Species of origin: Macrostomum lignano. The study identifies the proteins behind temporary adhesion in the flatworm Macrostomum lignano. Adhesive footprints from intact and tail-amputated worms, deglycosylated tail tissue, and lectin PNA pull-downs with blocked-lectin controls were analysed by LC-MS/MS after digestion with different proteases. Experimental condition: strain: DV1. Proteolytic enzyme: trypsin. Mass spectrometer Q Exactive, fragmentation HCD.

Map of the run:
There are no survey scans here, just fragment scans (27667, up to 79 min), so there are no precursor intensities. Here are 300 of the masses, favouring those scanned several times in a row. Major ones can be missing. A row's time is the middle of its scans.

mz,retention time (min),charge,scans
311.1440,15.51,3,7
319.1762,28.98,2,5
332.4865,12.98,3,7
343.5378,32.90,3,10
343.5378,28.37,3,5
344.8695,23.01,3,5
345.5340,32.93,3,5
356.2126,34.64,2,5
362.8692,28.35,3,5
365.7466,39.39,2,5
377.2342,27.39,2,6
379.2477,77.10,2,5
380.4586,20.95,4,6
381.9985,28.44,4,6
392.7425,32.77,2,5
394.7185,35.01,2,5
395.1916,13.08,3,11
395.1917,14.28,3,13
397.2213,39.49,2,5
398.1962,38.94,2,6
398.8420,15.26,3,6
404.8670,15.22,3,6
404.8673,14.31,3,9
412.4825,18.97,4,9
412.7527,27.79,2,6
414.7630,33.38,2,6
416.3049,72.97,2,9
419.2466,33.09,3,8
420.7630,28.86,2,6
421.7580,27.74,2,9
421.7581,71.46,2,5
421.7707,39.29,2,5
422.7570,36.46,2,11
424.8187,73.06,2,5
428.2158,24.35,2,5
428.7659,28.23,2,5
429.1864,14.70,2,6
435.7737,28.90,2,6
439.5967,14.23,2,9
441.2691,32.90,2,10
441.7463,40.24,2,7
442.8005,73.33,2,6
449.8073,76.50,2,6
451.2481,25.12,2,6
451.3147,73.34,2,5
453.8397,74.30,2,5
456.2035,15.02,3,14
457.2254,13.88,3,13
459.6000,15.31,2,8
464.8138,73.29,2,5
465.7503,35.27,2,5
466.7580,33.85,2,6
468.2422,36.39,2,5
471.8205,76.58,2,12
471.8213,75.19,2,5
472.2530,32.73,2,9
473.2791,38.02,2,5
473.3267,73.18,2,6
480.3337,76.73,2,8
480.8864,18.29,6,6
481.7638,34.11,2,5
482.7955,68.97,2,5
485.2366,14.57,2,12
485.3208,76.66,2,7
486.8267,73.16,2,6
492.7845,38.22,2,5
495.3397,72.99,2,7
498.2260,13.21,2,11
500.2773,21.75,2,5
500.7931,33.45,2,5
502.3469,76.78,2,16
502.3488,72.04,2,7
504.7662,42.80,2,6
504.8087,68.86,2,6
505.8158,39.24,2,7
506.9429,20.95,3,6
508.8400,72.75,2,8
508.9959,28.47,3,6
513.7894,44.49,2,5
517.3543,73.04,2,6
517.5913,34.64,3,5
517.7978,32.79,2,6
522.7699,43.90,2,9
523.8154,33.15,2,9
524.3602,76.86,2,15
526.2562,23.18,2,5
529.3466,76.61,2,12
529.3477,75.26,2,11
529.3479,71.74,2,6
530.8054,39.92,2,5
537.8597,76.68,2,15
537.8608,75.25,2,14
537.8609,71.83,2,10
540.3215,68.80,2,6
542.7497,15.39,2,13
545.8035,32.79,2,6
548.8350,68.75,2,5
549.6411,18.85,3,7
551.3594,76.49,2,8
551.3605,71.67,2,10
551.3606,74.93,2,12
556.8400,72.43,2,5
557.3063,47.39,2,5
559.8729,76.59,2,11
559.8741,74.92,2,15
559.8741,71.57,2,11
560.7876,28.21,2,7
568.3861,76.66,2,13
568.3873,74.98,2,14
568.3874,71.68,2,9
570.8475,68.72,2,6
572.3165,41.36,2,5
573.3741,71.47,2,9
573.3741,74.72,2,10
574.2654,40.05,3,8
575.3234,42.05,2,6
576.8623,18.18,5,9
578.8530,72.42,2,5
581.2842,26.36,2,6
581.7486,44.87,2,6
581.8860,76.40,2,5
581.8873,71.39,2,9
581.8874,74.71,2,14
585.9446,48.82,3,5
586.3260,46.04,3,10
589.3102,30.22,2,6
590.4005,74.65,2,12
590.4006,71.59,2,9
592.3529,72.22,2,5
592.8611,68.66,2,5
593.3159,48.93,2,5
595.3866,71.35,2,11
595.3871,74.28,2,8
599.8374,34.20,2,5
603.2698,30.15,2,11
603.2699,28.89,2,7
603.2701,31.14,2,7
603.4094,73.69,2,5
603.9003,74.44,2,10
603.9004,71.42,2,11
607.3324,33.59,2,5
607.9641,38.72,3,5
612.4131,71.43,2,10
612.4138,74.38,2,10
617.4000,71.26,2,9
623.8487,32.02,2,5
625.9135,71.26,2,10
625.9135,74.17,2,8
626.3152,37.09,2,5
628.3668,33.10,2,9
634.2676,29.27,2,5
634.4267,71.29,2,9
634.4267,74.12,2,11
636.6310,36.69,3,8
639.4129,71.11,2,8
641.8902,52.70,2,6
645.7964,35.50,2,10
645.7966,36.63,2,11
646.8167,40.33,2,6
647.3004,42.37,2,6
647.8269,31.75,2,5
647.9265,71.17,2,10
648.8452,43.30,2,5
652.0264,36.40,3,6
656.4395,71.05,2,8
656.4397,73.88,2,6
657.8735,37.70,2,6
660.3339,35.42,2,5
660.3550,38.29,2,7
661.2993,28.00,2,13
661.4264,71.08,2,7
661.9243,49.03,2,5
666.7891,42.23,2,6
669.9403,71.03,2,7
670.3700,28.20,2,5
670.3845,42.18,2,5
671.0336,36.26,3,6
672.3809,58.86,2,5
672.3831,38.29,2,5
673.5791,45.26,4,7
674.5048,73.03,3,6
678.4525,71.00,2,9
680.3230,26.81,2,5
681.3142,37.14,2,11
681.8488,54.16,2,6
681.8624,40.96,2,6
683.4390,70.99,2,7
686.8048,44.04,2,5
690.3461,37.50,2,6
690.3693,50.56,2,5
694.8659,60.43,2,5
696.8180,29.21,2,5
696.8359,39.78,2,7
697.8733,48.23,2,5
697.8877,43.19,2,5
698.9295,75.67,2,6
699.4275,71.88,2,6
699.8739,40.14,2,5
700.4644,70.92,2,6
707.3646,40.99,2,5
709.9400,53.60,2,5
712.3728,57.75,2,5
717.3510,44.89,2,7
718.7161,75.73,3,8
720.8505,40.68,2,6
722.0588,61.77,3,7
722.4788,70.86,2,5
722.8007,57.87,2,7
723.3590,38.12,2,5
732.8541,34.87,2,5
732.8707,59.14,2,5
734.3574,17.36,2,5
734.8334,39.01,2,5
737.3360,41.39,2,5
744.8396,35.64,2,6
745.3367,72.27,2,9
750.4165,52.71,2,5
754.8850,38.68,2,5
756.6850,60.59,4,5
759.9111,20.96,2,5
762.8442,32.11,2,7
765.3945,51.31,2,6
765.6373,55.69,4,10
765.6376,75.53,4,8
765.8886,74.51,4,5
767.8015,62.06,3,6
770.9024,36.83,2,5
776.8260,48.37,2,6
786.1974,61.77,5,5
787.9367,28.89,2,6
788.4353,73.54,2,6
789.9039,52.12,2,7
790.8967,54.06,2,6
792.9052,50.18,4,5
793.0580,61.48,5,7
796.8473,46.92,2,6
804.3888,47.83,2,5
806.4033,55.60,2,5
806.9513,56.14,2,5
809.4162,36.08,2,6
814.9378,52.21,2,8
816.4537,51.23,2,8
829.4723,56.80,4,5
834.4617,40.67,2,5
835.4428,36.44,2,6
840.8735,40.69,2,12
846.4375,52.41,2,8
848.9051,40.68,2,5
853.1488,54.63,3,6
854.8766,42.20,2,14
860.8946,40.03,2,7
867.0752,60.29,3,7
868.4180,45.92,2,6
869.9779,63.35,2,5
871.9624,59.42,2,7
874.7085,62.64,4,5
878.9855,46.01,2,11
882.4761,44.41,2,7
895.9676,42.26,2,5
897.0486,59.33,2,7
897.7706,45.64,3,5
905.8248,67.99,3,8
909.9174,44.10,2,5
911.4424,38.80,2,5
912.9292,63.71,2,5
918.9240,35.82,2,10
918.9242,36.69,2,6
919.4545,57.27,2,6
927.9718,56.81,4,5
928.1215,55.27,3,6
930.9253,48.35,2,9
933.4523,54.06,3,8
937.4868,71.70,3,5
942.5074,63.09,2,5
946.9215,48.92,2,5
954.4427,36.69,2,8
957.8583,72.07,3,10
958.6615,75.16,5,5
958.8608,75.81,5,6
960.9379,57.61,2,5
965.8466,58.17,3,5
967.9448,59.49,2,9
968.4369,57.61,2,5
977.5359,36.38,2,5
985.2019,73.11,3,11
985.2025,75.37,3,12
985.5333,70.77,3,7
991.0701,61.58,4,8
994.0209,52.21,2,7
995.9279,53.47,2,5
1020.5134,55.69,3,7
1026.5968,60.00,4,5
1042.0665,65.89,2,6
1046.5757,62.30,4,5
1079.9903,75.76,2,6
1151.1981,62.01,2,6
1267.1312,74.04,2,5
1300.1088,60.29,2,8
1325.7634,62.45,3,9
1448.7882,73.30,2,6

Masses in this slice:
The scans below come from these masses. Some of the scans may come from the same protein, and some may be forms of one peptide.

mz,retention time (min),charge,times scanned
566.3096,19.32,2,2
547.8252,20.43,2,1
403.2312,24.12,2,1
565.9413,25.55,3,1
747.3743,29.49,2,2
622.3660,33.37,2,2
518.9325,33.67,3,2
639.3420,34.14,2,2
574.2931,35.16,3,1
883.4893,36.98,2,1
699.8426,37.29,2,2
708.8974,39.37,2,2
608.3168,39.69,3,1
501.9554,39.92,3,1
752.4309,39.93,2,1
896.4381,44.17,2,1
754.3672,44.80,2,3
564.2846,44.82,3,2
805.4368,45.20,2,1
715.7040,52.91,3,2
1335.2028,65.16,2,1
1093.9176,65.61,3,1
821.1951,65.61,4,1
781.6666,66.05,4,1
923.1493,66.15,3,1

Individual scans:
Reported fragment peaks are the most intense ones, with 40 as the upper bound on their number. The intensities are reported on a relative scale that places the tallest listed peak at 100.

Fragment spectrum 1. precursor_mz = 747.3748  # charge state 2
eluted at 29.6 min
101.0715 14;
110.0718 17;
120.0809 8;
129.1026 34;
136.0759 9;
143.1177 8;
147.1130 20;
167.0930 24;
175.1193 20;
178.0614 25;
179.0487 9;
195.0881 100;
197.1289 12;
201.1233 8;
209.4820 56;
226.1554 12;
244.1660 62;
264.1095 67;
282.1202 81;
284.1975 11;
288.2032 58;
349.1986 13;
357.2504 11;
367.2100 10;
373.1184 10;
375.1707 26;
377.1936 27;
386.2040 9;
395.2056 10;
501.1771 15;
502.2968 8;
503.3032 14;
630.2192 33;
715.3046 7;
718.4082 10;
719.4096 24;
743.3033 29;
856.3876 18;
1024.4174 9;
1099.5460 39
Proposed peptide: GHSIPDC[Carbamidomethyl]QEILPK
Match confidence: almost certain, 99%
From: Citrate synthase (BOX15_Mlig020621g3, A0A267GLV3)
Peak assignments: 101.0715 (imm Q) | 110.0718 (imm H) | 129.1026 (y1-H2O) | 147.1130 (y1) | 167.0930 (a2) | 195.0881 (b2) | 201.1233 (int(SI)) | 226.1554 (y2-H2O) | 244.1660 (y2) | 264.1095 (b3-H2O) | 282.1202 (b3) | 357.2504 (y3) | 367.2100 (a4) | 373.1184 (int(PDC[Carbamidomethyl])) | 377.1936 (b4-H2O) | 395.2056 (b4) | 501.1771 (int(PDC[Carbamidomethyl]Q)) | 630.2192 (int(PDC[Carbamidomethyl]QE)) | 743.3033 (int(PDC[Carbamidomethyl]QEI)) | 1024.4174 (b9) | 1099.5460 (y9)

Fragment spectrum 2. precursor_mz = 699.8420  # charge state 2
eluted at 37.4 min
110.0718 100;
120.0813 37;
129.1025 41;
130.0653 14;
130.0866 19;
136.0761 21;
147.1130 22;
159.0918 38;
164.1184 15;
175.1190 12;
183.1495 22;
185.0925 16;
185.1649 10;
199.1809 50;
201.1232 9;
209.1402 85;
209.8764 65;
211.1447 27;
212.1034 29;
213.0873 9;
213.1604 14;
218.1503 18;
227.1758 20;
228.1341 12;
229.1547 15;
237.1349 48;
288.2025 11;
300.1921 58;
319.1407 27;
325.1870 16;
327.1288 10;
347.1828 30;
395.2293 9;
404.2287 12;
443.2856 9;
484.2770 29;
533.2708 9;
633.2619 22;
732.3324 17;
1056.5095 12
Proposed peptide: HVQWISDEWAK
Match confidence: almost certain, 99%
From: Citrate synthase (BOX15_Mlig020621g3, A0A267GLV3)
Peak assignments: 110.0718 (imm H) | 129.1025 (y1-H2O) | 130.0866 (y1-NH3) | 147.1130 (y1) | 159.0918 (imm W) | 201.1232 (y2-NH3) | 209.1402 (a2) | 218.1503 (y2) | 237.1349 (b2) | 347.1828 (b3-H2O) | 404.2287 (y3) | 533.2708 (y4)

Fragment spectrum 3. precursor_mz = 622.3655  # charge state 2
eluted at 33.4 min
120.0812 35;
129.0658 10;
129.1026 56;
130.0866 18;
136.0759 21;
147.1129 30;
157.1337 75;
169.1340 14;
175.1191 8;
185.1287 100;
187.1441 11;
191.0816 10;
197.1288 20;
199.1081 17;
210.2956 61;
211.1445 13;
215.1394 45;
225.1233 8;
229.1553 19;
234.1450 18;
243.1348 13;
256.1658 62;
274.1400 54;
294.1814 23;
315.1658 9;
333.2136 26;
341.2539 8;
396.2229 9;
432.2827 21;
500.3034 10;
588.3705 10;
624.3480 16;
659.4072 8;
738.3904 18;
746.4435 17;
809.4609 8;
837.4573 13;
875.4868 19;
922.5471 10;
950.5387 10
Proposed peptide: IAALESAGVVVSK
Match confidence: almost certain, 99%
From: CoA_binding domain-containing protein (A0A1I8FEZ0)
Peak assignments: 129.0658 (int(AG)) | 129.1026 (y1-H2O) | 130.0866 (y1-NH3) | 147.1129 (y1) | 157.1337 (a2) | 185.1287 (b2) | 215.1394 (int(LE-CO)) | 225.1233 (int(LE-H2O)) | 234.1450 (y2) | 243.1348 (int(LE)) | 256.1658 (b3) | 315.1658 (int(SAGV)) | 333.2136 (y3) | 432.2827 (y4) | 588.3705 (y6) | 659.4072 (y7) | 746.4435 (y8) | 875.4868 (y9)

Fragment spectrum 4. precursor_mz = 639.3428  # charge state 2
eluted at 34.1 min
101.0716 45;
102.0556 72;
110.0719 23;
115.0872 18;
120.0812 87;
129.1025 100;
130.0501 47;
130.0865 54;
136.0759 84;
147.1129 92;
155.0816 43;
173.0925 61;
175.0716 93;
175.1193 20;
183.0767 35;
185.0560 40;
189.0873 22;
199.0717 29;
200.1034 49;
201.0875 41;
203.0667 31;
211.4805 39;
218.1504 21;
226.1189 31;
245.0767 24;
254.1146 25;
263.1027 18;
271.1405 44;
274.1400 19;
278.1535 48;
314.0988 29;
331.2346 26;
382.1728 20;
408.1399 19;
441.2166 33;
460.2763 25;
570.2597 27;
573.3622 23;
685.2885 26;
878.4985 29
Proposed peptide: EAAQAAYIELAK
Match confidence: almost certain, 99%
From: ACB domain-containing protein (BOX15_Mlig011452g1, A0A267GI81)
Peak assignments: 101.0716 (imm Q) | 102.0556 (a1) | 129.1025 (y1-H2O) | 130.0865 (y1-NH3) | 136.0759 (imm Y) | 147.1129 (y1) | 173.0925 (a2) | 183.0767 (b2-H2O) | 201.0875 (b2) | 218.1504 (y2) | 254.1146 (b3-H2O) | 271.1405 (int(AAQ)) | 331.2346 (y3) | 382.1728 (b4-H2O) | 460.2763 (y4) | 573.3622 (y5) | 878.4985 (y8)

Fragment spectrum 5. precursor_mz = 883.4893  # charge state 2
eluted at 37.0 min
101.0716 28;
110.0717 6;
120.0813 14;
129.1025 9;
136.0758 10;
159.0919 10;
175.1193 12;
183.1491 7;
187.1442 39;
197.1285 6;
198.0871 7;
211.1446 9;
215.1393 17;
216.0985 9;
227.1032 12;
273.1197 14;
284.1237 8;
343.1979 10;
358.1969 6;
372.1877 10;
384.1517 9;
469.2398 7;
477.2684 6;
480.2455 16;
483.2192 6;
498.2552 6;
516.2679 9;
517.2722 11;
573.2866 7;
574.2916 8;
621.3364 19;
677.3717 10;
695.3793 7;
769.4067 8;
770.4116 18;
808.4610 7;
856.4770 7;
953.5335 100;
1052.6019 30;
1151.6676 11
Proposed peptide: TLQSGQVVPGFGHAVLR
Match confidence: highly likely, 90%
From: Citrate synthase (BOX15_Mlig020621g3, A0A267GLV3)
Peak assignments: 101.0716 (imm Q) | 110.0717 (imm H) | 120.0813 (imm F) | 175.1193 (y1) | 187.1442 (a2) | 197.1285 (b2-H2O) | 198.0871 (int(QS-H2O)) | 215.1393 (b2) | 216.0985 (int(QS)) | 273.1197 (int(QSG)) | 343.1979 (b3) | 372.1877 (int(SGQV)) | 469.2398 (b5-H2O) | 477.2684 (y9(2+)) | 856.4770 (y8) | 953.5335 (y9) | 1052.6019 (y10) | 1151.6676 (y11)

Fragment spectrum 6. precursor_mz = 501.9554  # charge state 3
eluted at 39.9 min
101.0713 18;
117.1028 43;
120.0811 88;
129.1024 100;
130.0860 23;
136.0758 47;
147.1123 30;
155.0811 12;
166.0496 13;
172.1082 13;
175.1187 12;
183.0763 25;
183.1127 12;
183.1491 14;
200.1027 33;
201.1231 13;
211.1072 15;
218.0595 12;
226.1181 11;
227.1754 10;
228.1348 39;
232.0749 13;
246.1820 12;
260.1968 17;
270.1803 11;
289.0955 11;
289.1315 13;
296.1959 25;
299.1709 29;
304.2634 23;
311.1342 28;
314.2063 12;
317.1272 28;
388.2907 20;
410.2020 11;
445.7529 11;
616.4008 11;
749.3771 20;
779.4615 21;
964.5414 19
Proposed peptide: VQAQLGQYLDKLK
Match confidence: almost certain, 99%
From: Uncharacterized protein (BOX15_Mlig000072g1, A0A267EK54)
Peak assignments: 101.0713 (imm Q) | 129.1024 (y1-H2O) | 130.0860 (y1-NH3) | 136.0758 (imm Y) | 147.1123 (y1) | 211.1072 (b2-NH3) | 228.1348 (b2) | 260.1968 (y2) | 299.1709 (b3) | 388.2907 (y3) | 410.2020 (b4-NH3) | 445.7529 (y7-NH3(2+)) | 616.4008 (y5) | 779.4615 (y6) | 964.5414 (y8)

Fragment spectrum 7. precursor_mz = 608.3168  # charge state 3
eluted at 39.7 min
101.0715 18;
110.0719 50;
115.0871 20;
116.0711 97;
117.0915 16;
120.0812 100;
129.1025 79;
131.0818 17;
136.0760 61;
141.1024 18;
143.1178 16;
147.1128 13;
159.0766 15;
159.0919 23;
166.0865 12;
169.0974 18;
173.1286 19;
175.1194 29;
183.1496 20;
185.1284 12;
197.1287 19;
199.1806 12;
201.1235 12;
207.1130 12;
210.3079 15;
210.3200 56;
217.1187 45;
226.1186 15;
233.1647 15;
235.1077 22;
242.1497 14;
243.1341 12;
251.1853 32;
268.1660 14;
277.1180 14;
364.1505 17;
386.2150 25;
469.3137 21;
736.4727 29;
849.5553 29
Proposed peptide: not identified

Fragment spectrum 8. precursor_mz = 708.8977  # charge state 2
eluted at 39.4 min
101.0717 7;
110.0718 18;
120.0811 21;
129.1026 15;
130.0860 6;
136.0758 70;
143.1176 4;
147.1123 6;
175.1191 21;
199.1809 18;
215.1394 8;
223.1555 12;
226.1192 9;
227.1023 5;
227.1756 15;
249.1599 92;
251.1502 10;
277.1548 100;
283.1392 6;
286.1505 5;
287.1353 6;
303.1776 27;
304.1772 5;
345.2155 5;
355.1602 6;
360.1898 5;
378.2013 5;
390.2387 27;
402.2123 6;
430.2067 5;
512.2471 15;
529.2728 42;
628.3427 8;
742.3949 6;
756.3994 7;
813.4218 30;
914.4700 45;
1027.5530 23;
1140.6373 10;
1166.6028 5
Proposed peptide: YLLLTGQVPEQR
Match confidence: almost certain, 99%
From: Citrate synthase (BOX15_Mlig020621g3, A0A267GLV3)
Peak assignments: 101.0717 (imm Q) | 136.0758 (imm Y) | 175.1191 (y1) | 199.1809 (int(LL-CO)) | 215.1394 (int(LT)) | 227.1023 (int(PE)) | 227.1756 (int(LL)) | 249.1599 (a2) | 277.1548 (b2) | 286.1505 (y2-NH3) | 287.1353 (int(TGQ)) | 303.1776 (y2) | 355.1602 (int(PEQ)) | 390.2387 (b3) | 512.2471 (y4-NH3) | 529.2728 (y4) | 628.3427 (y5) | 756.3994 (y6) | 813.4218 (y7) | 914.4700 (y8) | 1027.5530 (y9) | 1140.6373 (y10)

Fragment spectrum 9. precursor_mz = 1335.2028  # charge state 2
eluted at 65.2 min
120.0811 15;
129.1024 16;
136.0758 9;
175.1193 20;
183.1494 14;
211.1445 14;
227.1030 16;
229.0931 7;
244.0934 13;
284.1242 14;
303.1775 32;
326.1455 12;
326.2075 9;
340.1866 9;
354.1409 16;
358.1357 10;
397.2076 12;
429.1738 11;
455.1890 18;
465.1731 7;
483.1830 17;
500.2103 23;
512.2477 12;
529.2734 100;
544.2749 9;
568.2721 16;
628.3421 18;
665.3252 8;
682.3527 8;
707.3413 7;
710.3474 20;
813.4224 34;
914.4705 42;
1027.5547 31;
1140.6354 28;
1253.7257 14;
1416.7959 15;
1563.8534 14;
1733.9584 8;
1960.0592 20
Compared with scan 8, the neutral mass is about 1252.61 Da heavier. The peaks in common include that scan's y1, y2, y4, y5, y7, y8, y9 and y10.
Proposed peptide: AAGGNEPLPEGLFYLLLTGQVPEQR
Match confidence: almost certain, 99%
From: Citrate synthase (BOX15_Mlig020621g3, A0A267GLV3)
Peak assignments: 120.0811 (imm F) | 136.0758 (imm Y) | 175.1193 (y1) | 183.1494 (int(PL-CO)) | 211.1445 (int(PL)) | 227.1030 (int(EP)) | 229.0931 (int(GGN)) | 244.0934 (int(NE)) | 284.1242 (int(PEG)) | 303.1775 (y2) | 340.1866 (int(EPL)) | 354.1409 (b5-NH3) | 358.1357 (int(GGNE)) | 397.2076 (int(LPEG)) | 483.1830 (b6-NH3) | 500.2103 (b6) | 512.2477 (y4-NH3) | 529.2734 (y4) | 544.2749 (int(PEGLF)) | 628.3421 (y5) | 682.3527 (a8) | 707.3413 (int(PEGLFY)) | 710.3474 (b8) | 813.4224 (y7) | 914.4705 (y8) | 1027.5547 (y9) | 1140.6354 (y10) | 1253.7257 (y11) | 1416.7959 (y12) | 1563.8534 (y13) | 1733.9584 (y15) | 1960.0592 (y17)

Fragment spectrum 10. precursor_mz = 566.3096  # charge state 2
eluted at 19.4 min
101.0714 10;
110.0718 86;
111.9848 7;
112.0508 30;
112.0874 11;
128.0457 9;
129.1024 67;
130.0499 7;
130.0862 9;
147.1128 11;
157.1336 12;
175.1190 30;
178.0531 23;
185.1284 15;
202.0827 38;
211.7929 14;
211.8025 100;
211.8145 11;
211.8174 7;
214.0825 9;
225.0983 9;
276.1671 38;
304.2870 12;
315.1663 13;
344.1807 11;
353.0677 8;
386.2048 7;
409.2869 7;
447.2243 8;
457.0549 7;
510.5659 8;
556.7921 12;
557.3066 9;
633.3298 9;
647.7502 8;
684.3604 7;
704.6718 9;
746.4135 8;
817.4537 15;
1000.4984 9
Proposed peptide: SNLAINKDTR
Match confidence: almost certain, 99%
From: CoA_binding domain-containing protein (A0A1I8FEZ0)
Peak assignments: 112.0874 (imm R-NH3) | 175.1190 (y1) | 202.0827 (b2) | 276.1671 (y2) | 315.1663 (b3) | 386.2048 (b4) | 557.3066 (parent-H2O(2+)) | 633.3298 (y5) | 746.4135 (y6) | 817.4537 (y7)

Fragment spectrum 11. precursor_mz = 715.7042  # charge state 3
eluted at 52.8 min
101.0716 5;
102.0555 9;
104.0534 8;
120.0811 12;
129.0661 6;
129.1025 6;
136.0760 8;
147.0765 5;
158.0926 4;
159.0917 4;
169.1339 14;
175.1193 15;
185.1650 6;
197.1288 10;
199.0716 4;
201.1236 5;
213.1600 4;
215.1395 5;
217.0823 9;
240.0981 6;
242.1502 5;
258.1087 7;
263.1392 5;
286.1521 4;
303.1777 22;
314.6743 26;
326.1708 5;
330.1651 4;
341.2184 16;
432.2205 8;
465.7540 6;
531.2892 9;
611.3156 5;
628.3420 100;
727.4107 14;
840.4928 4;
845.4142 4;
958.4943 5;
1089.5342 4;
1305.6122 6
Proposed peptide: SSTANLRDIMSELVPVEQR
Match confidence: almost certain, 99%
From: Citrate synthase (BOX15_Mlig020621g3, A0A267GLV3)
Peak assignments: 101.0716 (imm Q) | 102.0555 (imm E) | 104.0534 (imm M) | 147.0765 (a2) | 158.0926 (y1-NH3) | 169.1339 (int(VP-CO)) | 175.1193 (y1) | 185.1650 (int(LV-CO)) | 197.1288 (int(VP)) | 199.0716 (int(SE-H2O)) | 213.1600 (int(LV)) | 217.0823 (int(SE)) | 258.1087 (b3-H2O) | 286.1521 (y2-NH3) | 303.1777 (y2) | 314.6743 (y5(2+)) | 326.1708 (int(PVE)) | 330.1651 (int(SEL)) | 432.2205 (y3) | 531.2892 (y4) | 611.3156 (y5-NH3) | 628.3420 (y5) | 727.4107 (y6) | 840.4928 (y7) | 845.4142 (b8) | 958.4943 (b9) | 1089.5342 (b10) | 1305.6122 (b12)

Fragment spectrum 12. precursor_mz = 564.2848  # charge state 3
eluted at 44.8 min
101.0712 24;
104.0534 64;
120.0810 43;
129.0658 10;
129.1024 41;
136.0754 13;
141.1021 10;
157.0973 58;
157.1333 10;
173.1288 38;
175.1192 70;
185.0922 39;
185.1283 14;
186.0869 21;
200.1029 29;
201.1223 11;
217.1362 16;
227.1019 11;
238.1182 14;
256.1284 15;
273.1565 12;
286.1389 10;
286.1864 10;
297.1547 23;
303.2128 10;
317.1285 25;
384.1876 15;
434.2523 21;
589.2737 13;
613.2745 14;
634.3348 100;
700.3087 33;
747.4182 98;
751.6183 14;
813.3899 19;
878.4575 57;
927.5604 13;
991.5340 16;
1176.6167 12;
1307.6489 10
Proposed peptide: SPAQMGQLMLAEMKR
Match confidence: almost certain, 98%
From: CoA_binding domain-containing protein (A0A1I8FEZ0)
Peak assignments: 101.0712 (imm Q) | 104.0534 (imm M) | 157.0973 (a2) | 157.1333 (int(LA-CO)) | 175.1192 (y1) | 185.0922 (b2) | 185.1283 (int(LA)) | 186.0869 (int(GQ)) | 200.1029 (int(AQ)) | 238.1182 (b3-H2O) | 256.1284 (b3) | 286.1864 (y2-NH3) | 297.1547 (int(PAQ)) | 303.2128 (y2) | 317.1285 (int(QMG)) | 384.1876 (b4) | 434.2523 (y3) | 613.2745 (int(PAQMGQ)) | 634.3348 (y5) | 700.3087 (b7) | 747.4182 (y6) | 813.3899 (b8) | 878.4575 (y7) | 991.5340 (y8) | 1176.6167 (y10) | 1307.6489 (y11)

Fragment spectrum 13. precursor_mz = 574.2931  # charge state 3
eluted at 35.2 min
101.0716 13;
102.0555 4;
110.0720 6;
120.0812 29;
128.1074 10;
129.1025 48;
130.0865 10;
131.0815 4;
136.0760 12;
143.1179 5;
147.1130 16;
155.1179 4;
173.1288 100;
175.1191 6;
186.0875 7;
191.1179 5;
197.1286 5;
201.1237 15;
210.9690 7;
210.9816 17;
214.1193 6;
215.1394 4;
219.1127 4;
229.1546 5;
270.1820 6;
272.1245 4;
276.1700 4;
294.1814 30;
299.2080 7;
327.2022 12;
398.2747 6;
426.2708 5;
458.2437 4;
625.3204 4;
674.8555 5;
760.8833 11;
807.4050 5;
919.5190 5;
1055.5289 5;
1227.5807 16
Proposed peptide: TVGDVNTARPGMLDFK
Match confidence: highly likely, 90%
From: ACB domain-containing protein (BOX15_Mlig011452g1, A0A267GI81)
Peak assignments: 120.0812 (imm F) | 129.1025 (y1-H2O) | 130.0865 (y1-NH3) | 147.1130 (y1) | 173.1288 (a2) | 201.1237 (b2) | 214.1193 (int(VN)) | 272.1245 (int(VGD)) | 276.1700 (y2-H2O) | 294.1814 (y2) | 625.3204 (y11(2+)) | 674.8555 (y12(2+)) | 760.8833 (y14(2+)) | 807.4050 (y7)

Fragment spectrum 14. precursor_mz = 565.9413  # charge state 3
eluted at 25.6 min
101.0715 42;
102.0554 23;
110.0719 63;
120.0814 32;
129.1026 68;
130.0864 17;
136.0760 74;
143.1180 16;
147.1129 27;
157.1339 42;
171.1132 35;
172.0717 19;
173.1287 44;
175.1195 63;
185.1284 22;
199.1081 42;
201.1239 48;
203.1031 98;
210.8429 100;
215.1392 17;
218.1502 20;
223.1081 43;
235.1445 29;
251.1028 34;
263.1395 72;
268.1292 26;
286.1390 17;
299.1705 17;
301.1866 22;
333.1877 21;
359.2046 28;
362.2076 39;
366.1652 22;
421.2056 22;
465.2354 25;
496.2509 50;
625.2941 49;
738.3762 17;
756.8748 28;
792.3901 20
Proposed peptide: QGTFHSTQAIEYGTR
Match confidence: highly likely, 90%
From: CoA_binding domain-containing protein (A0A1I8FEZ0)
Peak assignments: 101.0715 (a1) | 102.0554 (imm E) | 110.0719 (imm H) | 120.0814 (imm F) | 136.0760 (imm Y) | 175.1195 (y1) | 333.1877 (y3) | 496.2509 (y4) | 625.2941 (y5) | 738.3762 (y6) | 792.3901 (y7-NH3)

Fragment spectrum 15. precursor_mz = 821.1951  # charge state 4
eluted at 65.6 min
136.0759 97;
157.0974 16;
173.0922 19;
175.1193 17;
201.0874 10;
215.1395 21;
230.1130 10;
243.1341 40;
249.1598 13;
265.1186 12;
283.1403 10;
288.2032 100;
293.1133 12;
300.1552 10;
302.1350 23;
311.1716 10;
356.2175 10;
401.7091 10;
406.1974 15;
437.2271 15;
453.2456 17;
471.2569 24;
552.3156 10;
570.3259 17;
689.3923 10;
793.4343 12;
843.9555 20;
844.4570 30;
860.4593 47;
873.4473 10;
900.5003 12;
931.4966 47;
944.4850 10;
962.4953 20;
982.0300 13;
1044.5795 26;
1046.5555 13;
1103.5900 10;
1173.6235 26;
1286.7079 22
Proposed peptide: VGATAAVYSAAILEYLTAEVLELAGNASKDLR isolated at M+2
Match confidence: almost certain, 99%
From: Histone H2A (BOX15_Mlig010428g2, A0A267EGT4)
Peak assignments: 136.0759 (imm Y) | 157.0974 (b2) | 173.0922 (int(AT)) | 175.1193 (y1) | 201.0874 (int(AE)) | 215.1395 (int(LT)) | 230.1130 (int(GAT)) | 243.1341 (int(LE)) | 265.1186 (int(EY-CO)) | 288.2032 (y2) | 293.1133 (int(EY)) | 300.1552 (int(AEV)) | 302.1350 (int(TAE)) | 311.1716 (y9(3+)) | 356.2175 (int(ILE)) | 406.1974 (int(LEY)) | 453.2456 (b6-H2O) | 471.2569 (b6) | 552.3156 (b7-H2O) | 570.3259 (b7) | 689.3923 (y6) | 793.4343 (y15(2+)) | 843.9555 (y16(2+)) | 844.4570 (y16(2+)+i) | 860.4593 (y8) | 873.4473 (b10-H2O) | 900.5003 (y17(2+)) | 931.4966 (y9) | 944.4850 (b11-H2O) | 962.4953 (b11) | 982.0300 (y18(2+)) | 1044.5795 (y10) | 1046.5555 (y19(2+)) | 1173.6235 (y11) | 1286.7079 (y12)

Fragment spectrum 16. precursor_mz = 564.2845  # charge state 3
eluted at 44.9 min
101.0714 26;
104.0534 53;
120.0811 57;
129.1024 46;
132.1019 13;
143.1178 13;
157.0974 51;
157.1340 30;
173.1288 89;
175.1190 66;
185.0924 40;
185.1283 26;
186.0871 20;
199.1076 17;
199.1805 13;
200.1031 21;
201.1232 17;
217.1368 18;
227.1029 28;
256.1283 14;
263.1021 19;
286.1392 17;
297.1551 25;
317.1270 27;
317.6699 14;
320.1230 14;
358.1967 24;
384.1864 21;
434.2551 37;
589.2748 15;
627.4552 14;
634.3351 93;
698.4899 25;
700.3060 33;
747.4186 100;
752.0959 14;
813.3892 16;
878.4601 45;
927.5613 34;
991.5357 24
The same precursor as scan 12 and at about the same time. The peaks in common include scan 12's b7, b8, y1, y3, y5, y6, y7 and y8.
Proposed peptide: SPAQMGQLMLAEMKR
Match confidence: almost certain, 99%
From: CoA_binding domain-containing protein (A0A1I8FEZ0)
Peak assignments: 101.0714 (imm Q) | 104.0534 (imm M) | 157.0974 (a2) | 157.1340 (int(LA-CO)) | 175.1190 (y1) | 185.0924 (b2) | 185.1283 (int(LA)) | 186.0871 (int(GQ)) | 200.1031 (int(AQ)) | 256.1283 (b3) | 297.1551 (int(PAQ)) | 317.1270 (int(QMG)) | 317.6699 (y5(2+)) | 384.1864 (b4) | 434.2551 (y3) | 634.3351 (y5) | 700.3060 (b7) | 747.4186 (y6) | 813.3892 (b8) | 878.4601 (y7) | 991.5357 (y8)

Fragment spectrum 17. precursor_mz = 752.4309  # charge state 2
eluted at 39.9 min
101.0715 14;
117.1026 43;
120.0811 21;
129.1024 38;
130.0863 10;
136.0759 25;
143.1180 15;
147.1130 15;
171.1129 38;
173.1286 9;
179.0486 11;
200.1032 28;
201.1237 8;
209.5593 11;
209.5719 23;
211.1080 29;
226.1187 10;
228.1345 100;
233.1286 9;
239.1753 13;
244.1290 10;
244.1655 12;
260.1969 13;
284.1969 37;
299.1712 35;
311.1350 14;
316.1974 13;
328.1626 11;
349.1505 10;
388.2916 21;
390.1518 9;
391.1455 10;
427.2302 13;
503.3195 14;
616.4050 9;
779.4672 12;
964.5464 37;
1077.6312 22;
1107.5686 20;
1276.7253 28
Same neutral mass as scan 6, at another charge and at about the same time. The peaks in common include that scan's b2, b3, y1, y2, y3, y5, y6 and y8.
Proposed peptide: VQAQLGQYLDKLK
Match confidence: almost certain, 99%
From: Uncharacterized protein (BOX15_Mlig000072g1, A0A267EK54)
Peak assignments: 101.0715 (imm Q) | 129.1024 (y1-H2O) | 130.0863 (y1-NH3) | 136.0759 (imm Y) | 143.1180 (int(LG-CO)) | 147.1130 (y1) | 171.1129 (int(LG)) | 200.1032 (int(QA)) | 211.1080 (b2-NH3) | 228.1345 (b2) | 244.1290 (int(DK)) | 260.1969 (y2) | 299.1712 (b3) | 328.1626 (int(QAQ)) | 349.1505 (int(GQY)) | 388.2916 (y3) | 427.2302 (b4) | 503.3195 (y4) | 616.4050 (y5) | 779.4672 (y6) | 964.5464 (y8) | 1077.6312 (y9) | 1276.7253 (y11)

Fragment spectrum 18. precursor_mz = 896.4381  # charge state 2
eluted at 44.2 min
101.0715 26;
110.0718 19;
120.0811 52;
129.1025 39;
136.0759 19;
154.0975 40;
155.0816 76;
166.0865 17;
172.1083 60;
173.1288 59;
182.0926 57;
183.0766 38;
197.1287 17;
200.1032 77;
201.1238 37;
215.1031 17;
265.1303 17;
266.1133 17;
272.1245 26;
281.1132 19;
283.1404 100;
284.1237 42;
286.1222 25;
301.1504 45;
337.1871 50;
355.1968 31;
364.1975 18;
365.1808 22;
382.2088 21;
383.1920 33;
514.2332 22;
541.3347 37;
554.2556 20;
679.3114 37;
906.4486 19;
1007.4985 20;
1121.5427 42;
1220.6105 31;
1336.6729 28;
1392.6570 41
Proposed peptide: QATVGDVNTARPGMLDF
Match confidence: almost certain, 99%
From: ACB domain-containing protein (BOX15_Mlig011452g1, A0A267GI81)
Peak assignments: 101.0715 (a1) | 120.0811 (imm F) | 155.0816 (int(PG)) | 166.0865 (y1) | 172.1083 (a2) | 173.1288 (int(TV-CO)) | 182.0926 (b2-H2O) | 183.0766 (b2-NH3) | 200.1032 (b2) | 201.1238 (int(TV)) | 215.1031 (int(DV)) | 272.1245 (int(VGD)) | 281.1132 (y2) | 283.1404 (b3-H2O) | 284.1237 (b3-NH3) | 286.1222 (int(PGM)) | 301.1504 (b3) | 382.2088 (b4-H2O) | 383.1920 (b4-NH3) | 514.2332 (int(PGMLD)) | 554.2556 (b6-H2O) | 679.3114 (y6) | 906.4486 (y8) | 1007.4985 (y9) | 1121.5427 (y10) | 1220.6105 (y11) | 1392.6570 (y13)

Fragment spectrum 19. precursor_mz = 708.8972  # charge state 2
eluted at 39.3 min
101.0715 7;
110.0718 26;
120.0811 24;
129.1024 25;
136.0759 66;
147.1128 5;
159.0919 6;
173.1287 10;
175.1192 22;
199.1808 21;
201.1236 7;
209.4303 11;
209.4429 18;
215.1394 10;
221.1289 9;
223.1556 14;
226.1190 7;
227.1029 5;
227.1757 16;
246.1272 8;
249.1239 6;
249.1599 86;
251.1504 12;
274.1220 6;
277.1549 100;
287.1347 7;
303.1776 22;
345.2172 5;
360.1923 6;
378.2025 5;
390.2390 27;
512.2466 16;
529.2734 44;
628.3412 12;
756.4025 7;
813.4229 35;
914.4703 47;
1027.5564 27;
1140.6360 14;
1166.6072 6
The same precursor as scan 8 and at about the same time. The peaks in common include scan 8's y2, y4, y5, y6, y7, y8, y9 and y10.
Proposed peptide: YLLLTGQVPEQR
Match confidence: almost certain, 99%
From: Citrate synthase (BOX15_Mlig020621g3, A0A267GLV3)
Peak assignments: 101.0715 (imm Q) | 136.0759 (imm Y) | 175.1192 (y1) | 199.1808 (int(LL-CO)) | 215.1394 (int(LT)) | 227.1029 (int(PE)) | 227.1757 (int(LL)) | 249.1599 (a2) | 277.1549 (b2) | 287.1347 (int(TGQ)) | 303.1776 (y2) | 390.2390 (b3) | 512.2466 (y4-NH3) | 529.2734 (y4) | 628.3412 (y5) | 756.4025 (y6) | 813.4229 (y7) | 914.4703 (y8) | 1027.5564 (y9) | 1140.6360 (y10)

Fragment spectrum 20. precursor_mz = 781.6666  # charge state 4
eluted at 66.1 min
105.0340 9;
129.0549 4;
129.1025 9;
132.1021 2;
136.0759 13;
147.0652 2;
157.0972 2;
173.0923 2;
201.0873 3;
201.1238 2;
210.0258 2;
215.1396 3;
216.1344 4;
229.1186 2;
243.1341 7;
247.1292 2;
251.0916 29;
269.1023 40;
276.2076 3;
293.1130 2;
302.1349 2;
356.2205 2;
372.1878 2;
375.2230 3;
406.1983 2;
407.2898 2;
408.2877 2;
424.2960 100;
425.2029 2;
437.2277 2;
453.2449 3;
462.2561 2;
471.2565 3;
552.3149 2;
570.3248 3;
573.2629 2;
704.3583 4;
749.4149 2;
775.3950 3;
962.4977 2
Proposed peptide: VGATAAVYSAAILEYLTAEVLELAGNASKDL
Match confidence: highly likely, 90%
From: Histone H2A (BOX15_Mlig010428g2, A0A267EGT4)
Peak assignments: 129.1025 (a2) | 132.1021 (y1) | 136.0759 (imm Y) | 157.0972 (b2) | 229.1186 (y2-H2O) | 247.1292 (y2) | 375.2230 (y3) | 453.2449 (b6-H2O) | 462.2561 (y4) | 471.2565 (b6) | 552.3149 (b7-H2O) | 570.3248 (b7) | 704.3583 (y7) | 775.3950 (y8) | 962.4977 (b11)

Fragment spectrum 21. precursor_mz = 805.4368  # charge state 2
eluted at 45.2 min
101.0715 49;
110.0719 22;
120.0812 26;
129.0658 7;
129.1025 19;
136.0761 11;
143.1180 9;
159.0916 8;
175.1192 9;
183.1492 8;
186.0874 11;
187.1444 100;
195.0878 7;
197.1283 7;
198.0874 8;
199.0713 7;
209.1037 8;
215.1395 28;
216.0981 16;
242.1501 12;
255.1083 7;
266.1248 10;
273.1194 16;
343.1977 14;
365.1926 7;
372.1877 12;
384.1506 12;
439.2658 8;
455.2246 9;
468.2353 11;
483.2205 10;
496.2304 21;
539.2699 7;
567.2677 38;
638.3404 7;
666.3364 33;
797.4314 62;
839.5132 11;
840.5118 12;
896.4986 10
Against scan 5, this peptide measures about 156.11 Da lighter. Recurring here: that scan's b2 and b3. Moved by the same mass: scan 5's y9 to 797.4314 (y8 here), y10 to 896.4986 (y9 here).
Proposed peptide: TLQSGQVVPGFGHAVL
Match confidence: more likely than not, 80%
From: Citrate synthase (BOX15_Mlig020621g3, A0A267GLV3), if the peptide is right
Peak assignments: 101.0715 (imm Q) | 110.0719 (imm H) | 120.0812 (imm F) | 186.0874 (int(GQ)) | 187.1444 (a2) | 195.0878 (int(GH)) | 197.1283 (b2-H2O) | 198.0874 (int(QS-H2O)) | 209.1037 (int(HA)) | 215.1395 (b2) | 216.0981 (int(QS)) | 242.1501 (int(LQ)) | 255.1083 (int(QSG-H2O)) | 266.1248 (int(GHA)) | 273.1194 (int(QSG)) | 343.1977 (b3) | 365.1926 (int(GHAV)) | 372.1877 (int(SGQV)) | 439.2658 (y4) | 496.2304 (int(PGFGH)) | 567.2677 (int(PGFGHA)) | 797.4314 (y8) | 896.4986 (y9)

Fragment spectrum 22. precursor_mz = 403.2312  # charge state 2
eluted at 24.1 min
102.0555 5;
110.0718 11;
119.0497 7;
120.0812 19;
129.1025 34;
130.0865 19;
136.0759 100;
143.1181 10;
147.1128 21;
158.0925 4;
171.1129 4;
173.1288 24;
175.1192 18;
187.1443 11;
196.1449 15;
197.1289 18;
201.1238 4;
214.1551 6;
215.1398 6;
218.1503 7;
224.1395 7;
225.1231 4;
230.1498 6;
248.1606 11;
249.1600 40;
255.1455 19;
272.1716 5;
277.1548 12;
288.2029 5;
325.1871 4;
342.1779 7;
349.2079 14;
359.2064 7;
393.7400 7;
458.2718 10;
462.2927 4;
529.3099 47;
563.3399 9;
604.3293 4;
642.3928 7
Proposed peptide: YLAVSPR
Match confidence: almost certain, 98%
From: Uncharacterized protein (BOX15_Mlig000072g1, A0A267EK54)
Peak assignments: 136.0759 (imm Y) | 143.1181 (int(AV-CO)) | 158.0925 (y1-NH3) | 171.1129 (int(AV)) | 175.1192 (y1) | 249.1600 (a2) | 255.1455 (y2-NH3) | 272.1716 (y2) | 277.1548 (b2) | 342.1779 (y3-NH3) | 359.2064 (y3) | 458.2718 (y4) | 529.3099 (y5) | 642.3928 (y6)

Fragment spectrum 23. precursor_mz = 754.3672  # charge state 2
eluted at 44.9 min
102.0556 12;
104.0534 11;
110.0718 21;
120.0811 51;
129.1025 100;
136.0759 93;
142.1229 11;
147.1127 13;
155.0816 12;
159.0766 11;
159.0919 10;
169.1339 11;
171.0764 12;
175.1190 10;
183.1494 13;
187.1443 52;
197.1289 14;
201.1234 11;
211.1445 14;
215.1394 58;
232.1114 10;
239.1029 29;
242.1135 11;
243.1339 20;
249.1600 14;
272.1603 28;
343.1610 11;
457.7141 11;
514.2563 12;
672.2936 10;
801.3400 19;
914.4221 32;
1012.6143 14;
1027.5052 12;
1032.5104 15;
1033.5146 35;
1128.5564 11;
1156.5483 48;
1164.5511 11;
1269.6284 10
Proposed peptide: SRPTDDELLELYG
Match confidence: almost certain, 99%
From: ACB domain-containing protein (BOX15_Mlig011452g1, A0A267GI81)
Peak assignments: 102.0556 (imm E) | 136.0759 (imm Y) | 239.1029 (y2) | 457.7141 (b8(2+)) | 514.2563 (b9(2+)) | 672.2936 (b6) | 801.3400 (b7) | 914.4221 (b8) | 1027.5052 (b9) | 1128.5564 (a10) | 1156.5483 (b10) | 1269.6284 (b11)

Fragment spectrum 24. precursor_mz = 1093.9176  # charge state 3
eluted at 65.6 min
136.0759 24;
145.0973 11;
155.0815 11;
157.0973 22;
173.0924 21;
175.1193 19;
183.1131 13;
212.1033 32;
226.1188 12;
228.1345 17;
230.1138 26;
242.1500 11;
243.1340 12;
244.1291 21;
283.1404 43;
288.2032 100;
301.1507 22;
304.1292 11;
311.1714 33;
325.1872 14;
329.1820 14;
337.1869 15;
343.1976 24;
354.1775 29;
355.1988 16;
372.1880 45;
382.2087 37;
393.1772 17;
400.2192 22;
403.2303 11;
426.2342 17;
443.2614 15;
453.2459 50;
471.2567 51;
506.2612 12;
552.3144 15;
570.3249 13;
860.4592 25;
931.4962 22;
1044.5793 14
Compared with scan 20, the neutral mass is about 156.09 Da heavier. Shared peaks include that scan's b2, b6 and b7. Shifted by that mass: that scan's y1 to 288.2032 (y2 here), y2 to 403.2303 (y3 here), y7 to 860.4592 (y8 here), y8 to 931.4962 (y9 here).
Proposed peptide: VGATAAVYSAAILEYLTAEVLELAGNASKDLR
Match confidence: highly likely, 90%
From: Histone H2A (BOX15_Mlig010428g2, A0A267EGT4)
Peak assignments: 136.0759 (imm Y) | 145.0973 (int(AT-CO)) | 155.0815 (int(AT-H2O)) | 157.0973 (b2) | 173.0924 (int(AT)) | 175.1193 (y1) | 212.1033 (int(GAT-H2O)) | 228.1345 (b3) | 230.1138 (int(GAT)) | 242.1500 (int(AAV)) | 243.1340 (int(LE)) | 244.1291 (int(KD)) | 288.2032 (y2) | 301.1507 (int(GATA)) | 311.1714 (b4-H2O) | 329.1820 (b4) | 343.1976 (int(TAAV)) | 382.2087 (b5-H2O) | 393.1772 (int(YSAA)) | 400.2192 (b5) | 403.2303 (y3) | 443.2614 (a6) | 453.2459 (b6-H2O) | 471.2567 (b6) | 552.3144 (b7-H2O) | 570.3249 (b7) | 860.4592 (y8) | 931.4962 (y9) | 1044.5793 (y10)

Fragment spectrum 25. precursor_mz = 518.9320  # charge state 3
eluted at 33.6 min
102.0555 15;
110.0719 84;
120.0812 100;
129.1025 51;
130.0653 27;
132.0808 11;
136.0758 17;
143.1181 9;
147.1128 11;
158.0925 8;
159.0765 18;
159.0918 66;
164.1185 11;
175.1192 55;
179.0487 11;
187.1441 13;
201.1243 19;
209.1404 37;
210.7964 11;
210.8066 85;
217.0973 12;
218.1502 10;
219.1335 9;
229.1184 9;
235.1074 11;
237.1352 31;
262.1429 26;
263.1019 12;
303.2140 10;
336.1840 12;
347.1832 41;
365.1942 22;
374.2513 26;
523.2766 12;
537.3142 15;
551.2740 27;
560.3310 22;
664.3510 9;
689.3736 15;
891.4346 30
Compared with scan 2, the neutral mass is about 156.10 Da heavier. The peaks in common include scan 2's b2. Moved by the same mass: that scan's y1 to 303.2140 (y2 here), y2 to 374.2513 (y3 here), y3 to 560.3310 (y4 here), y4 to 689.3736 (y5 here).
Proposed peptide: HVQWISDEWAKR
Match confidence: almost certain, 99%
From: Citrate synthase (BOX15_Mlig020621g3, A0A267GLV3)
Peak assignments: 102.0555 (imm E) | 110.0719 (imm H) | 158.0925 (y1-NH3) | 159.0918 (imm W) | 175.1192 (y1) | 201.1243 (int(IS)) | 209.1404 (a2) | 237.1352 (b2) | 303.2140 (y2) | 336.1840 (y5-H2O(2+)) | 347.1832 (b3-H2O) | 365.1942 (b3) | 374.2513 (y3) | 523.2766 (a4) | 551.2740 (b4) | 560.3310 (y4) | 664.3510 (b5) | 689.3736 (y5) | 891.4346 (y7)

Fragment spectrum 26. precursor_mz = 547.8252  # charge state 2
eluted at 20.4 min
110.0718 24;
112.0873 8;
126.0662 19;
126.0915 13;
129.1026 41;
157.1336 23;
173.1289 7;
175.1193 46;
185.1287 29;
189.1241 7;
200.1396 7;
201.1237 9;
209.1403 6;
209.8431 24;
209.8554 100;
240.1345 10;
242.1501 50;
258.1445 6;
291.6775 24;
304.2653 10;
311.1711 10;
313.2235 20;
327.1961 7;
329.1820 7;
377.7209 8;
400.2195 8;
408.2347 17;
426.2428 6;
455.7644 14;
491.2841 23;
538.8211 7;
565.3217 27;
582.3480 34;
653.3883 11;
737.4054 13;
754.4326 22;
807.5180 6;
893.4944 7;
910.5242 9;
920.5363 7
Proposed peptide: IAGVTAPPGRR
Match confidence: almost certain, 99%
From: CoA_binding domain-containing protein (A0A1I8FEZ0)
Peak assignments: 112.0873 (imm R-NH3) | 157.1336 (a2) | 173.1289 (int(VT-CO)) | 175.1193 (y1) | 185.1287 (b2) | 201.1237 (int(VT)) | 240.1345 (int(GVT-H2O)) | 242.1501 (b3) | 258.1445 (int(GVT)) | 291.6775 (y5(2+)) | 327.1961 (y6(2+)) | 329.1820 (int(AGVT)) | 377.7209 (y7(2+)) | 408.2347 (int(PPGR)) | 455.7644 (y9(2+)) | 491.2841 (y10(2+)) | 538.8211 (parent-H2O(2+)) | 565.3217 (y5-NH3) | 582.3480 (y5) | 653.3883 (y6) | 737.4054 (y7-NH3) | 754.4326 (y7) | 893.4944 (y9-NH3) | 910.5242 (y9) | 920.5363 (b10)

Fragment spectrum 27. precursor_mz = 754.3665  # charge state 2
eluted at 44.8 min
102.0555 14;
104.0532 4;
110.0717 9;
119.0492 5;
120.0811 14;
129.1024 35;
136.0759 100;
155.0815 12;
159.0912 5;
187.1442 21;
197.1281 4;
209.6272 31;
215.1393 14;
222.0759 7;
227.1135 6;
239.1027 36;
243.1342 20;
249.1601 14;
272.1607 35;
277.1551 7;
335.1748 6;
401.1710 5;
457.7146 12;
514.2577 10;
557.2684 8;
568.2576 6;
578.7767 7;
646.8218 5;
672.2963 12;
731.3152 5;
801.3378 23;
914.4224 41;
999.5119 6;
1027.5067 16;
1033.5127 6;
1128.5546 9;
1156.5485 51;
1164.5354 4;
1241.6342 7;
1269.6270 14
Same precursor as scan 23 and at about the same time. Shared peaks include that scan's b7, b8, b8(2+), b9, b9(2+), b10, b11 and y2.
Proposed peptide: SRPTDDELLELYG
Match confidence: almost certain, 99%
From: ACB domain-containing protein (BOX15_Mlig011452g1, A0A267GI81)
Peak assignments: 102.0555 (imm E) | 136.0759 (imm Y) | 215.1393 (int(EL-CO)) | 227.1135 (b2-NH3) | 239.1027 (y2) | 243.1342 (int(EL)) | 249.1601 (int(LY-CO)) | 277.1551 (int(LY)) | 401.1710 (b7(2+)) | 457.7146 (b8(2+)) | 514.2577 (b9(2+)) | 557.2684 (b5) | 578.7767 (b10(2+)) | 672.2963 (b6) | 801.3378 (b7) | 914.4224 (b8) | 999.5119 (a9) | 1027.5067 (b9) | 1128.5546 (a10) | 1156.5485 (b10) | 1241.6342 (a11) | 1269.6270 (b11)

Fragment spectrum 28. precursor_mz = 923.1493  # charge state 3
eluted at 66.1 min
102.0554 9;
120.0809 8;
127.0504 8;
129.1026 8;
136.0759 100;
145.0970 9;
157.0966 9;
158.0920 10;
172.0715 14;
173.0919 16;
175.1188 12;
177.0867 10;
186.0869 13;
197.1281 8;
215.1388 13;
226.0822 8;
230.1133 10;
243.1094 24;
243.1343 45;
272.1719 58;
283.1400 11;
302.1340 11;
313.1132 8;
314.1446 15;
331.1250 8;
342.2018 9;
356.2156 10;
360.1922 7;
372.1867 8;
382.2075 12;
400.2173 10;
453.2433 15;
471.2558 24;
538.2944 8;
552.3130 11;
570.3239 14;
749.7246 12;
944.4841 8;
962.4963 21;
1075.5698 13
Relative to scan 20, this peptide measures about 356.21 Da lighter. The peaks in common include that scan's b2, b6, b7 and b11.
Proposed peptide: VGATAAVYSAAILEYLTAEVLELAGNAS
Match confidence: highly likely, 90%
From: Histone H2A (BOX15_Mlig010428g2, A0A267EGT4)
Peak assignments: 102.0554 (imm E) | 129.1026 (a2) | 136.0759 (imm Y) | 145.0970 (int(AT-CO)) | 157.0966 (b2) | 158.0920 (int(NA-CO)) | 172.0715 (int(GN)) | 173.0919 (int(AT)) | 177.0867 (y2) | 186.0869 (int(NA)) | 197.1281 (int(LT-H2O)) | 215.1388 (int(LT)) | 230.1133 (int(GAT)) | 243.1094 (int(AGN)) | 243.1343 (int(LE)) | 302.1340 (int(TAE)) | 314.1446 (int(AGNA)) | 331.1250 (y4-NH3) | 342.2018 (int(EVL)) | 356.2156 (int(ILE)) | 382.2075 (b5-H2O) | 400.2173 (b5) | 453.2433 (b6-H2O) | 471.2558 (b6) | 552.3130 (b7-H2O) | 570.3239 (b7) | 944.4841 (b11-H2O) | 962.4963 (b11) | 1075.5698 (b12)

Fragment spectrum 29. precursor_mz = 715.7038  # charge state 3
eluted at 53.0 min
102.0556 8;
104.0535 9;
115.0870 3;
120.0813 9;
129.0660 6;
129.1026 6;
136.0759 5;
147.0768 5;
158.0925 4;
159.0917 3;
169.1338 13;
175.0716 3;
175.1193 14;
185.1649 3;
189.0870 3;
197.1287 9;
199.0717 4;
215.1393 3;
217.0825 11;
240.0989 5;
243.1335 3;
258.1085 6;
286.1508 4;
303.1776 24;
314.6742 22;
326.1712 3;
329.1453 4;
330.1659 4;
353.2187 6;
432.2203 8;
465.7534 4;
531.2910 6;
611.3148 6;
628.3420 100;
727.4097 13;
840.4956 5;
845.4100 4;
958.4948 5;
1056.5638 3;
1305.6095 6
The same precursor as scan 11 and at about the same time. The peaks in common include that scan's y1, y2, y3, y4, y5, y5(2+), y6 and y7.
Proposed peptide: SSTANLRDIMSELVPVEQR
Match confidence: almost certain, 99%
From: Citrate synthase (BOX15_Mlig020621g3, A0A267GLV3)
Peak assignments: 102.0556 (imm E) | 104.0535 (imm M) | 147.0768 (a2) | 158.0925 (y1-NH3) | 169.1338 (int(VP-CO)) | 175.0716 (b2) | 175.1193 (y1) | 189.0870 (int(ST)) | 197.1287 (int(VP)) | 199.0717 (int(SE-H2O)) | 215.1393 (int(EL-CO)) | 217.0825 (int(SE)) | 243.1335 (int(EL)) | 258.1085 (b3-H2O) | 286.1508 (y2-NH3) | 303.1776 (y2) | 314.6742 (y5(2+)) | 326.1712 (int(PVE)) | 329.1453 (b4-H2O) | 330.1659 (int(SEL)) | 432.2203 (y3) | 531.2910 (y4) | 611.3148 (y5-NH3) | 628.3420 (y5) | 727.4097 (y6) | 840.4956 (y7) | 845.4100 (b8) | 958.4948 (b9) | 1056.5638 (y9) | 1305.6095 (b12)

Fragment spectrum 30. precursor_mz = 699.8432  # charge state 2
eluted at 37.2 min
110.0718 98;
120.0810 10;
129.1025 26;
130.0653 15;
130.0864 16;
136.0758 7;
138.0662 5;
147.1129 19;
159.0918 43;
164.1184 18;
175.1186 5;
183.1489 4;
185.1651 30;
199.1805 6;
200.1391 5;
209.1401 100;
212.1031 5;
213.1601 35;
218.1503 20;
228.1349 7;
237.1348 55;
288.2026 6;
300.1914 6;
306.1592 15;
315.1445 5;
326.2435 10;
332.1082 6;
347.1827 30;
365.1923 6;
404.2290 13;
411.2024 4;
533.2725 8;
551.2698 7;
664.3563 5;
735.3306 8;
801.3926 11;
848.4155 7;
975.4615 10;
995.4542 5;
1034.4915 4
Same precursor as scan 2 and at about the same time. The peaks in common include scan 2's b2, y1, y2, y3 and y4.
Proposed peptide: HVQWISDEWAK
Match confidence: almost certain, 99%
From: Citrate synthase (BOX15_Mlig020621g3, A0A267GLV3)
Peak assignments: 110.0718 (imm H) | 129.1025 (y1-H2O) | 130.0864 (y1-NH3) | 147.1129 (y1) | 159.0918 (imm W) | 200.1391 (y2-H2O) | 209.1401 (a2) | 218.1503 (y2) | 228.1349 (int(VQ)) | 237.1348 (b2) | 315.1445 (int(QW)) | 332.1082 (int(SDE)) | 347.1827 (b3-H2O) | 365.1923 (b3) | 404.2290 (y3) | 533.2725 (y4) | 551.2698 (b4) | 664.3563 (b5) | 735.3306 (y6) | 848.4155 (y7) | 995.4542 (b8) | 1034.4915 (y8)

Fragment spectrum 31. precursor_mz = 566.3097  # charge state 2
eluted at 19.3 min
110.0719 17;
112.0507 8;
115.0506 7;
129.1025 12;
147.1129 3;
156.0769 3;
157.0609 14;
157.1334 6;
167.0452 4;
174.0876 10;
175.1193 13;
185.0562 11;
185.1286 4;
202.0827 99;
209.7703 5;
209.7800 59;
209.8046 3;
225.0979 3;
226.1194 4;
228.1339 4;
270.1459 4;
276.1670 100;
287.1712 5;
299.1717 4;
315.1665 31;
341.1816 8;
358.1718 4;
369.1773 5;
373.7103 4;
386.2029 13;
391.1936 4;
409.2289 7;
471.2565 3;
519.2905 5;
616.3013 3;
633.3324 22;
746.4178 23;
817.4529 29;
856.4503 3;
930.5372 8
Same precursor as scan 10 and at about the same time. The peaks in common include that scan's b2, b3, b4, y1, y2, y5, y6 and y7.
Proposed peptide: SNLAINKDTR
Match confidence: almost certain, 99%
From: CoA_binding domain-containing protein (A0A1I8FEZ0)
Peak assignments: 157.1334 (int(LA-CO)) | 174.0876 (a2) | 175.1193 (y1) | 185.0562 (b2-NH3) | 185.1286 (int(LA)) | 202.0827 (b2) | 228.1339 (int(NL)) | 276.1670 (y2) | 287.1712 (a3) | 299.1717 (int(NLA)) | 315.1665 (b3) | 358.1718 (int(NKD)) | 369.1773 (b4-NH3) | 373.7103 (y6(2+)) | 386.2029 (b4) | 391.1936 (y3) | 409.2289 (y7(2+)) | 471.2565 (int(INKD)) | 519.2905 (y4) | 616.3013 (y5-NH3) | 633.3324 (y5) | 746.4178 (y6) | 817.4529 (y7) | 856.4503 (b8) | 930.5372 (y8)

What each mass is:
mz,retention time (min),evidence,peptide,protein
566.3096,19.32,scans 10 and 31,SNLAINKDTR,CoA_binding domain-containing protein (A0A1I8FEZ0)
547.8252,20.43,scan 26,IAGVTAPPGRR,CoA_binding domain-containing protein (A0A1I8FEZ0)
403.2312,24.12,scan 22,YLAVSPR,Uncharacterized protein (A0A267EK54)
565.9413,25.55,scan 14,QGTFHSTQAIEYGTR,CoA_binding domain-containing protein (A0A1I8FEZ0)
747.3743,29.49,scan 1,GHSIPDC[Carbamidomethyl]QEILPK,Citrate synthase (A0A267GLV3)
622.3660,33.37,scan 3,IAALESAGVVVSK,CoA_binding domain-containing protein (A0A1I8FEZ0)
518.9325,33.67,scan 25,HVQWISDEWAKR,Citrate synthase (A0A267GLV3)
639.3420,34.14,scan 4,EAAQAAYIELAK,ACB domain-containing protein (A0A267GI81)
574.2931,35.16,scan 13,TVGDVNTARPGMLDFK,ACB domain-containing protein (A0A267GI81)
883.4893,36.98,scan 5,TLQSGQVVPGFGHAVLR,Citrate synthase (A0A267GLV3)
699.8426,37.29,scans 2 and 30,HVQWISDEWAK,Citrate synthase (A0A267GLV3)
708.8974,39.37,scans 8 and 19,YLLLTGQVPEQR,Citrate synthase (A0A267GLV3)
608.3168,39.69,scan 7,no label,-
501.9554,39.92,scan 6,VQAQLGQYLDKLK,Uncharacterized protein (A0A267EK54)
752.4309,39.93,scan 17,VQAQLGQYLDKLK,Uncharacterized protein (A0A267EK54)
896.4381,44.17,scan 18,QATVGDVNTARPGMLDF,ACB domain-containing protein (A0A267GI81)
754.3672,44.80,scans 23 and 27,SRPTDDELLELYG,ACB domain-containing protein (A0A267GI81)
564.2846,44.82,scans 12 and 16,SPAQMGQLMLAEMKR,CoA_binding domain-containing protein (A0A1I8FEZ0)
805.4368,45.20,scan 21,TLQSGQVVPGFGHAVL (uncertain),"Citrate synthase (A0A267GLV3), if the peptide is right"
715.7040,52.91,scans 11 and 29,SSTANLRDIMSELVPVEQR,Citrate synthase (A0A267GLV3)
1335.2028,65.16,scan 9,AAGGNEPLPEGLFYLLLTGQVPEQR,Citrate synthase (A0A267GLV3)
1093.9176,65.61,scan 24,VGATAAVYSAAILEYLTAEVLELAGNASKDLR,Histone H2A (A0A267EGT4)
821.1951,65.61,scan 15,VGATAAVYSAAILEYLTAEVLELAGNASKDLR isolated at M+2,Histone H2A (A0A267EGT4)
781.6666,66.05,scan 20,VGATAAVYSAAILEYLTAEVLELAGNASKDL,Histone H2A (A0A267EGT4)
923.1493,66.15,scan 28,VGATAAVYSAAILEYLTAEVLELAGNAS,Histone H2A (A0A267EGT4)

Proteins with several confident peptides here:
- Scans 1, 2, 5, 8, 9, 11, 19, 25, 29 and 30: 7 peptides of Citrate synthase (BOX15_Mlig020621g3, A0A267GLV3). These scans cover residues 32-50, 99-148 and 339-355 of its 470 residues. Scan 21 may belong here too.
- Scans 3, 10, 12, 14, 16, 26 and 31: 5 peptides of CoA_binding domain-containing protein (A0A1I8FEZ0). These scans cover residues 69-78, 88-102, 303-313 and 332-359 of its 363 residues.
- Scans 4, 13, 18, 23 and 27: 4 peptides of ACB domain-containing protein (BOX15_Mlig011452g1, A0A267GI81). These scans cover residues 15-27, 31-48 and 65-76 of its 84 residues.
- Scans 6, 17 and 22: 2 peptides of Uncharacterized protein (BOX15_Mlig000072g1, A0A267EK54). These scans cover residues 233-239 and 276-288 of its 292 residues.
- Scans 15, 20, 24 and 28: 3 peptides of Histone H2A (BOX15_Mlig010428g2, A0A267EGT4). These scans cover residues 55-86 of its 140 residues.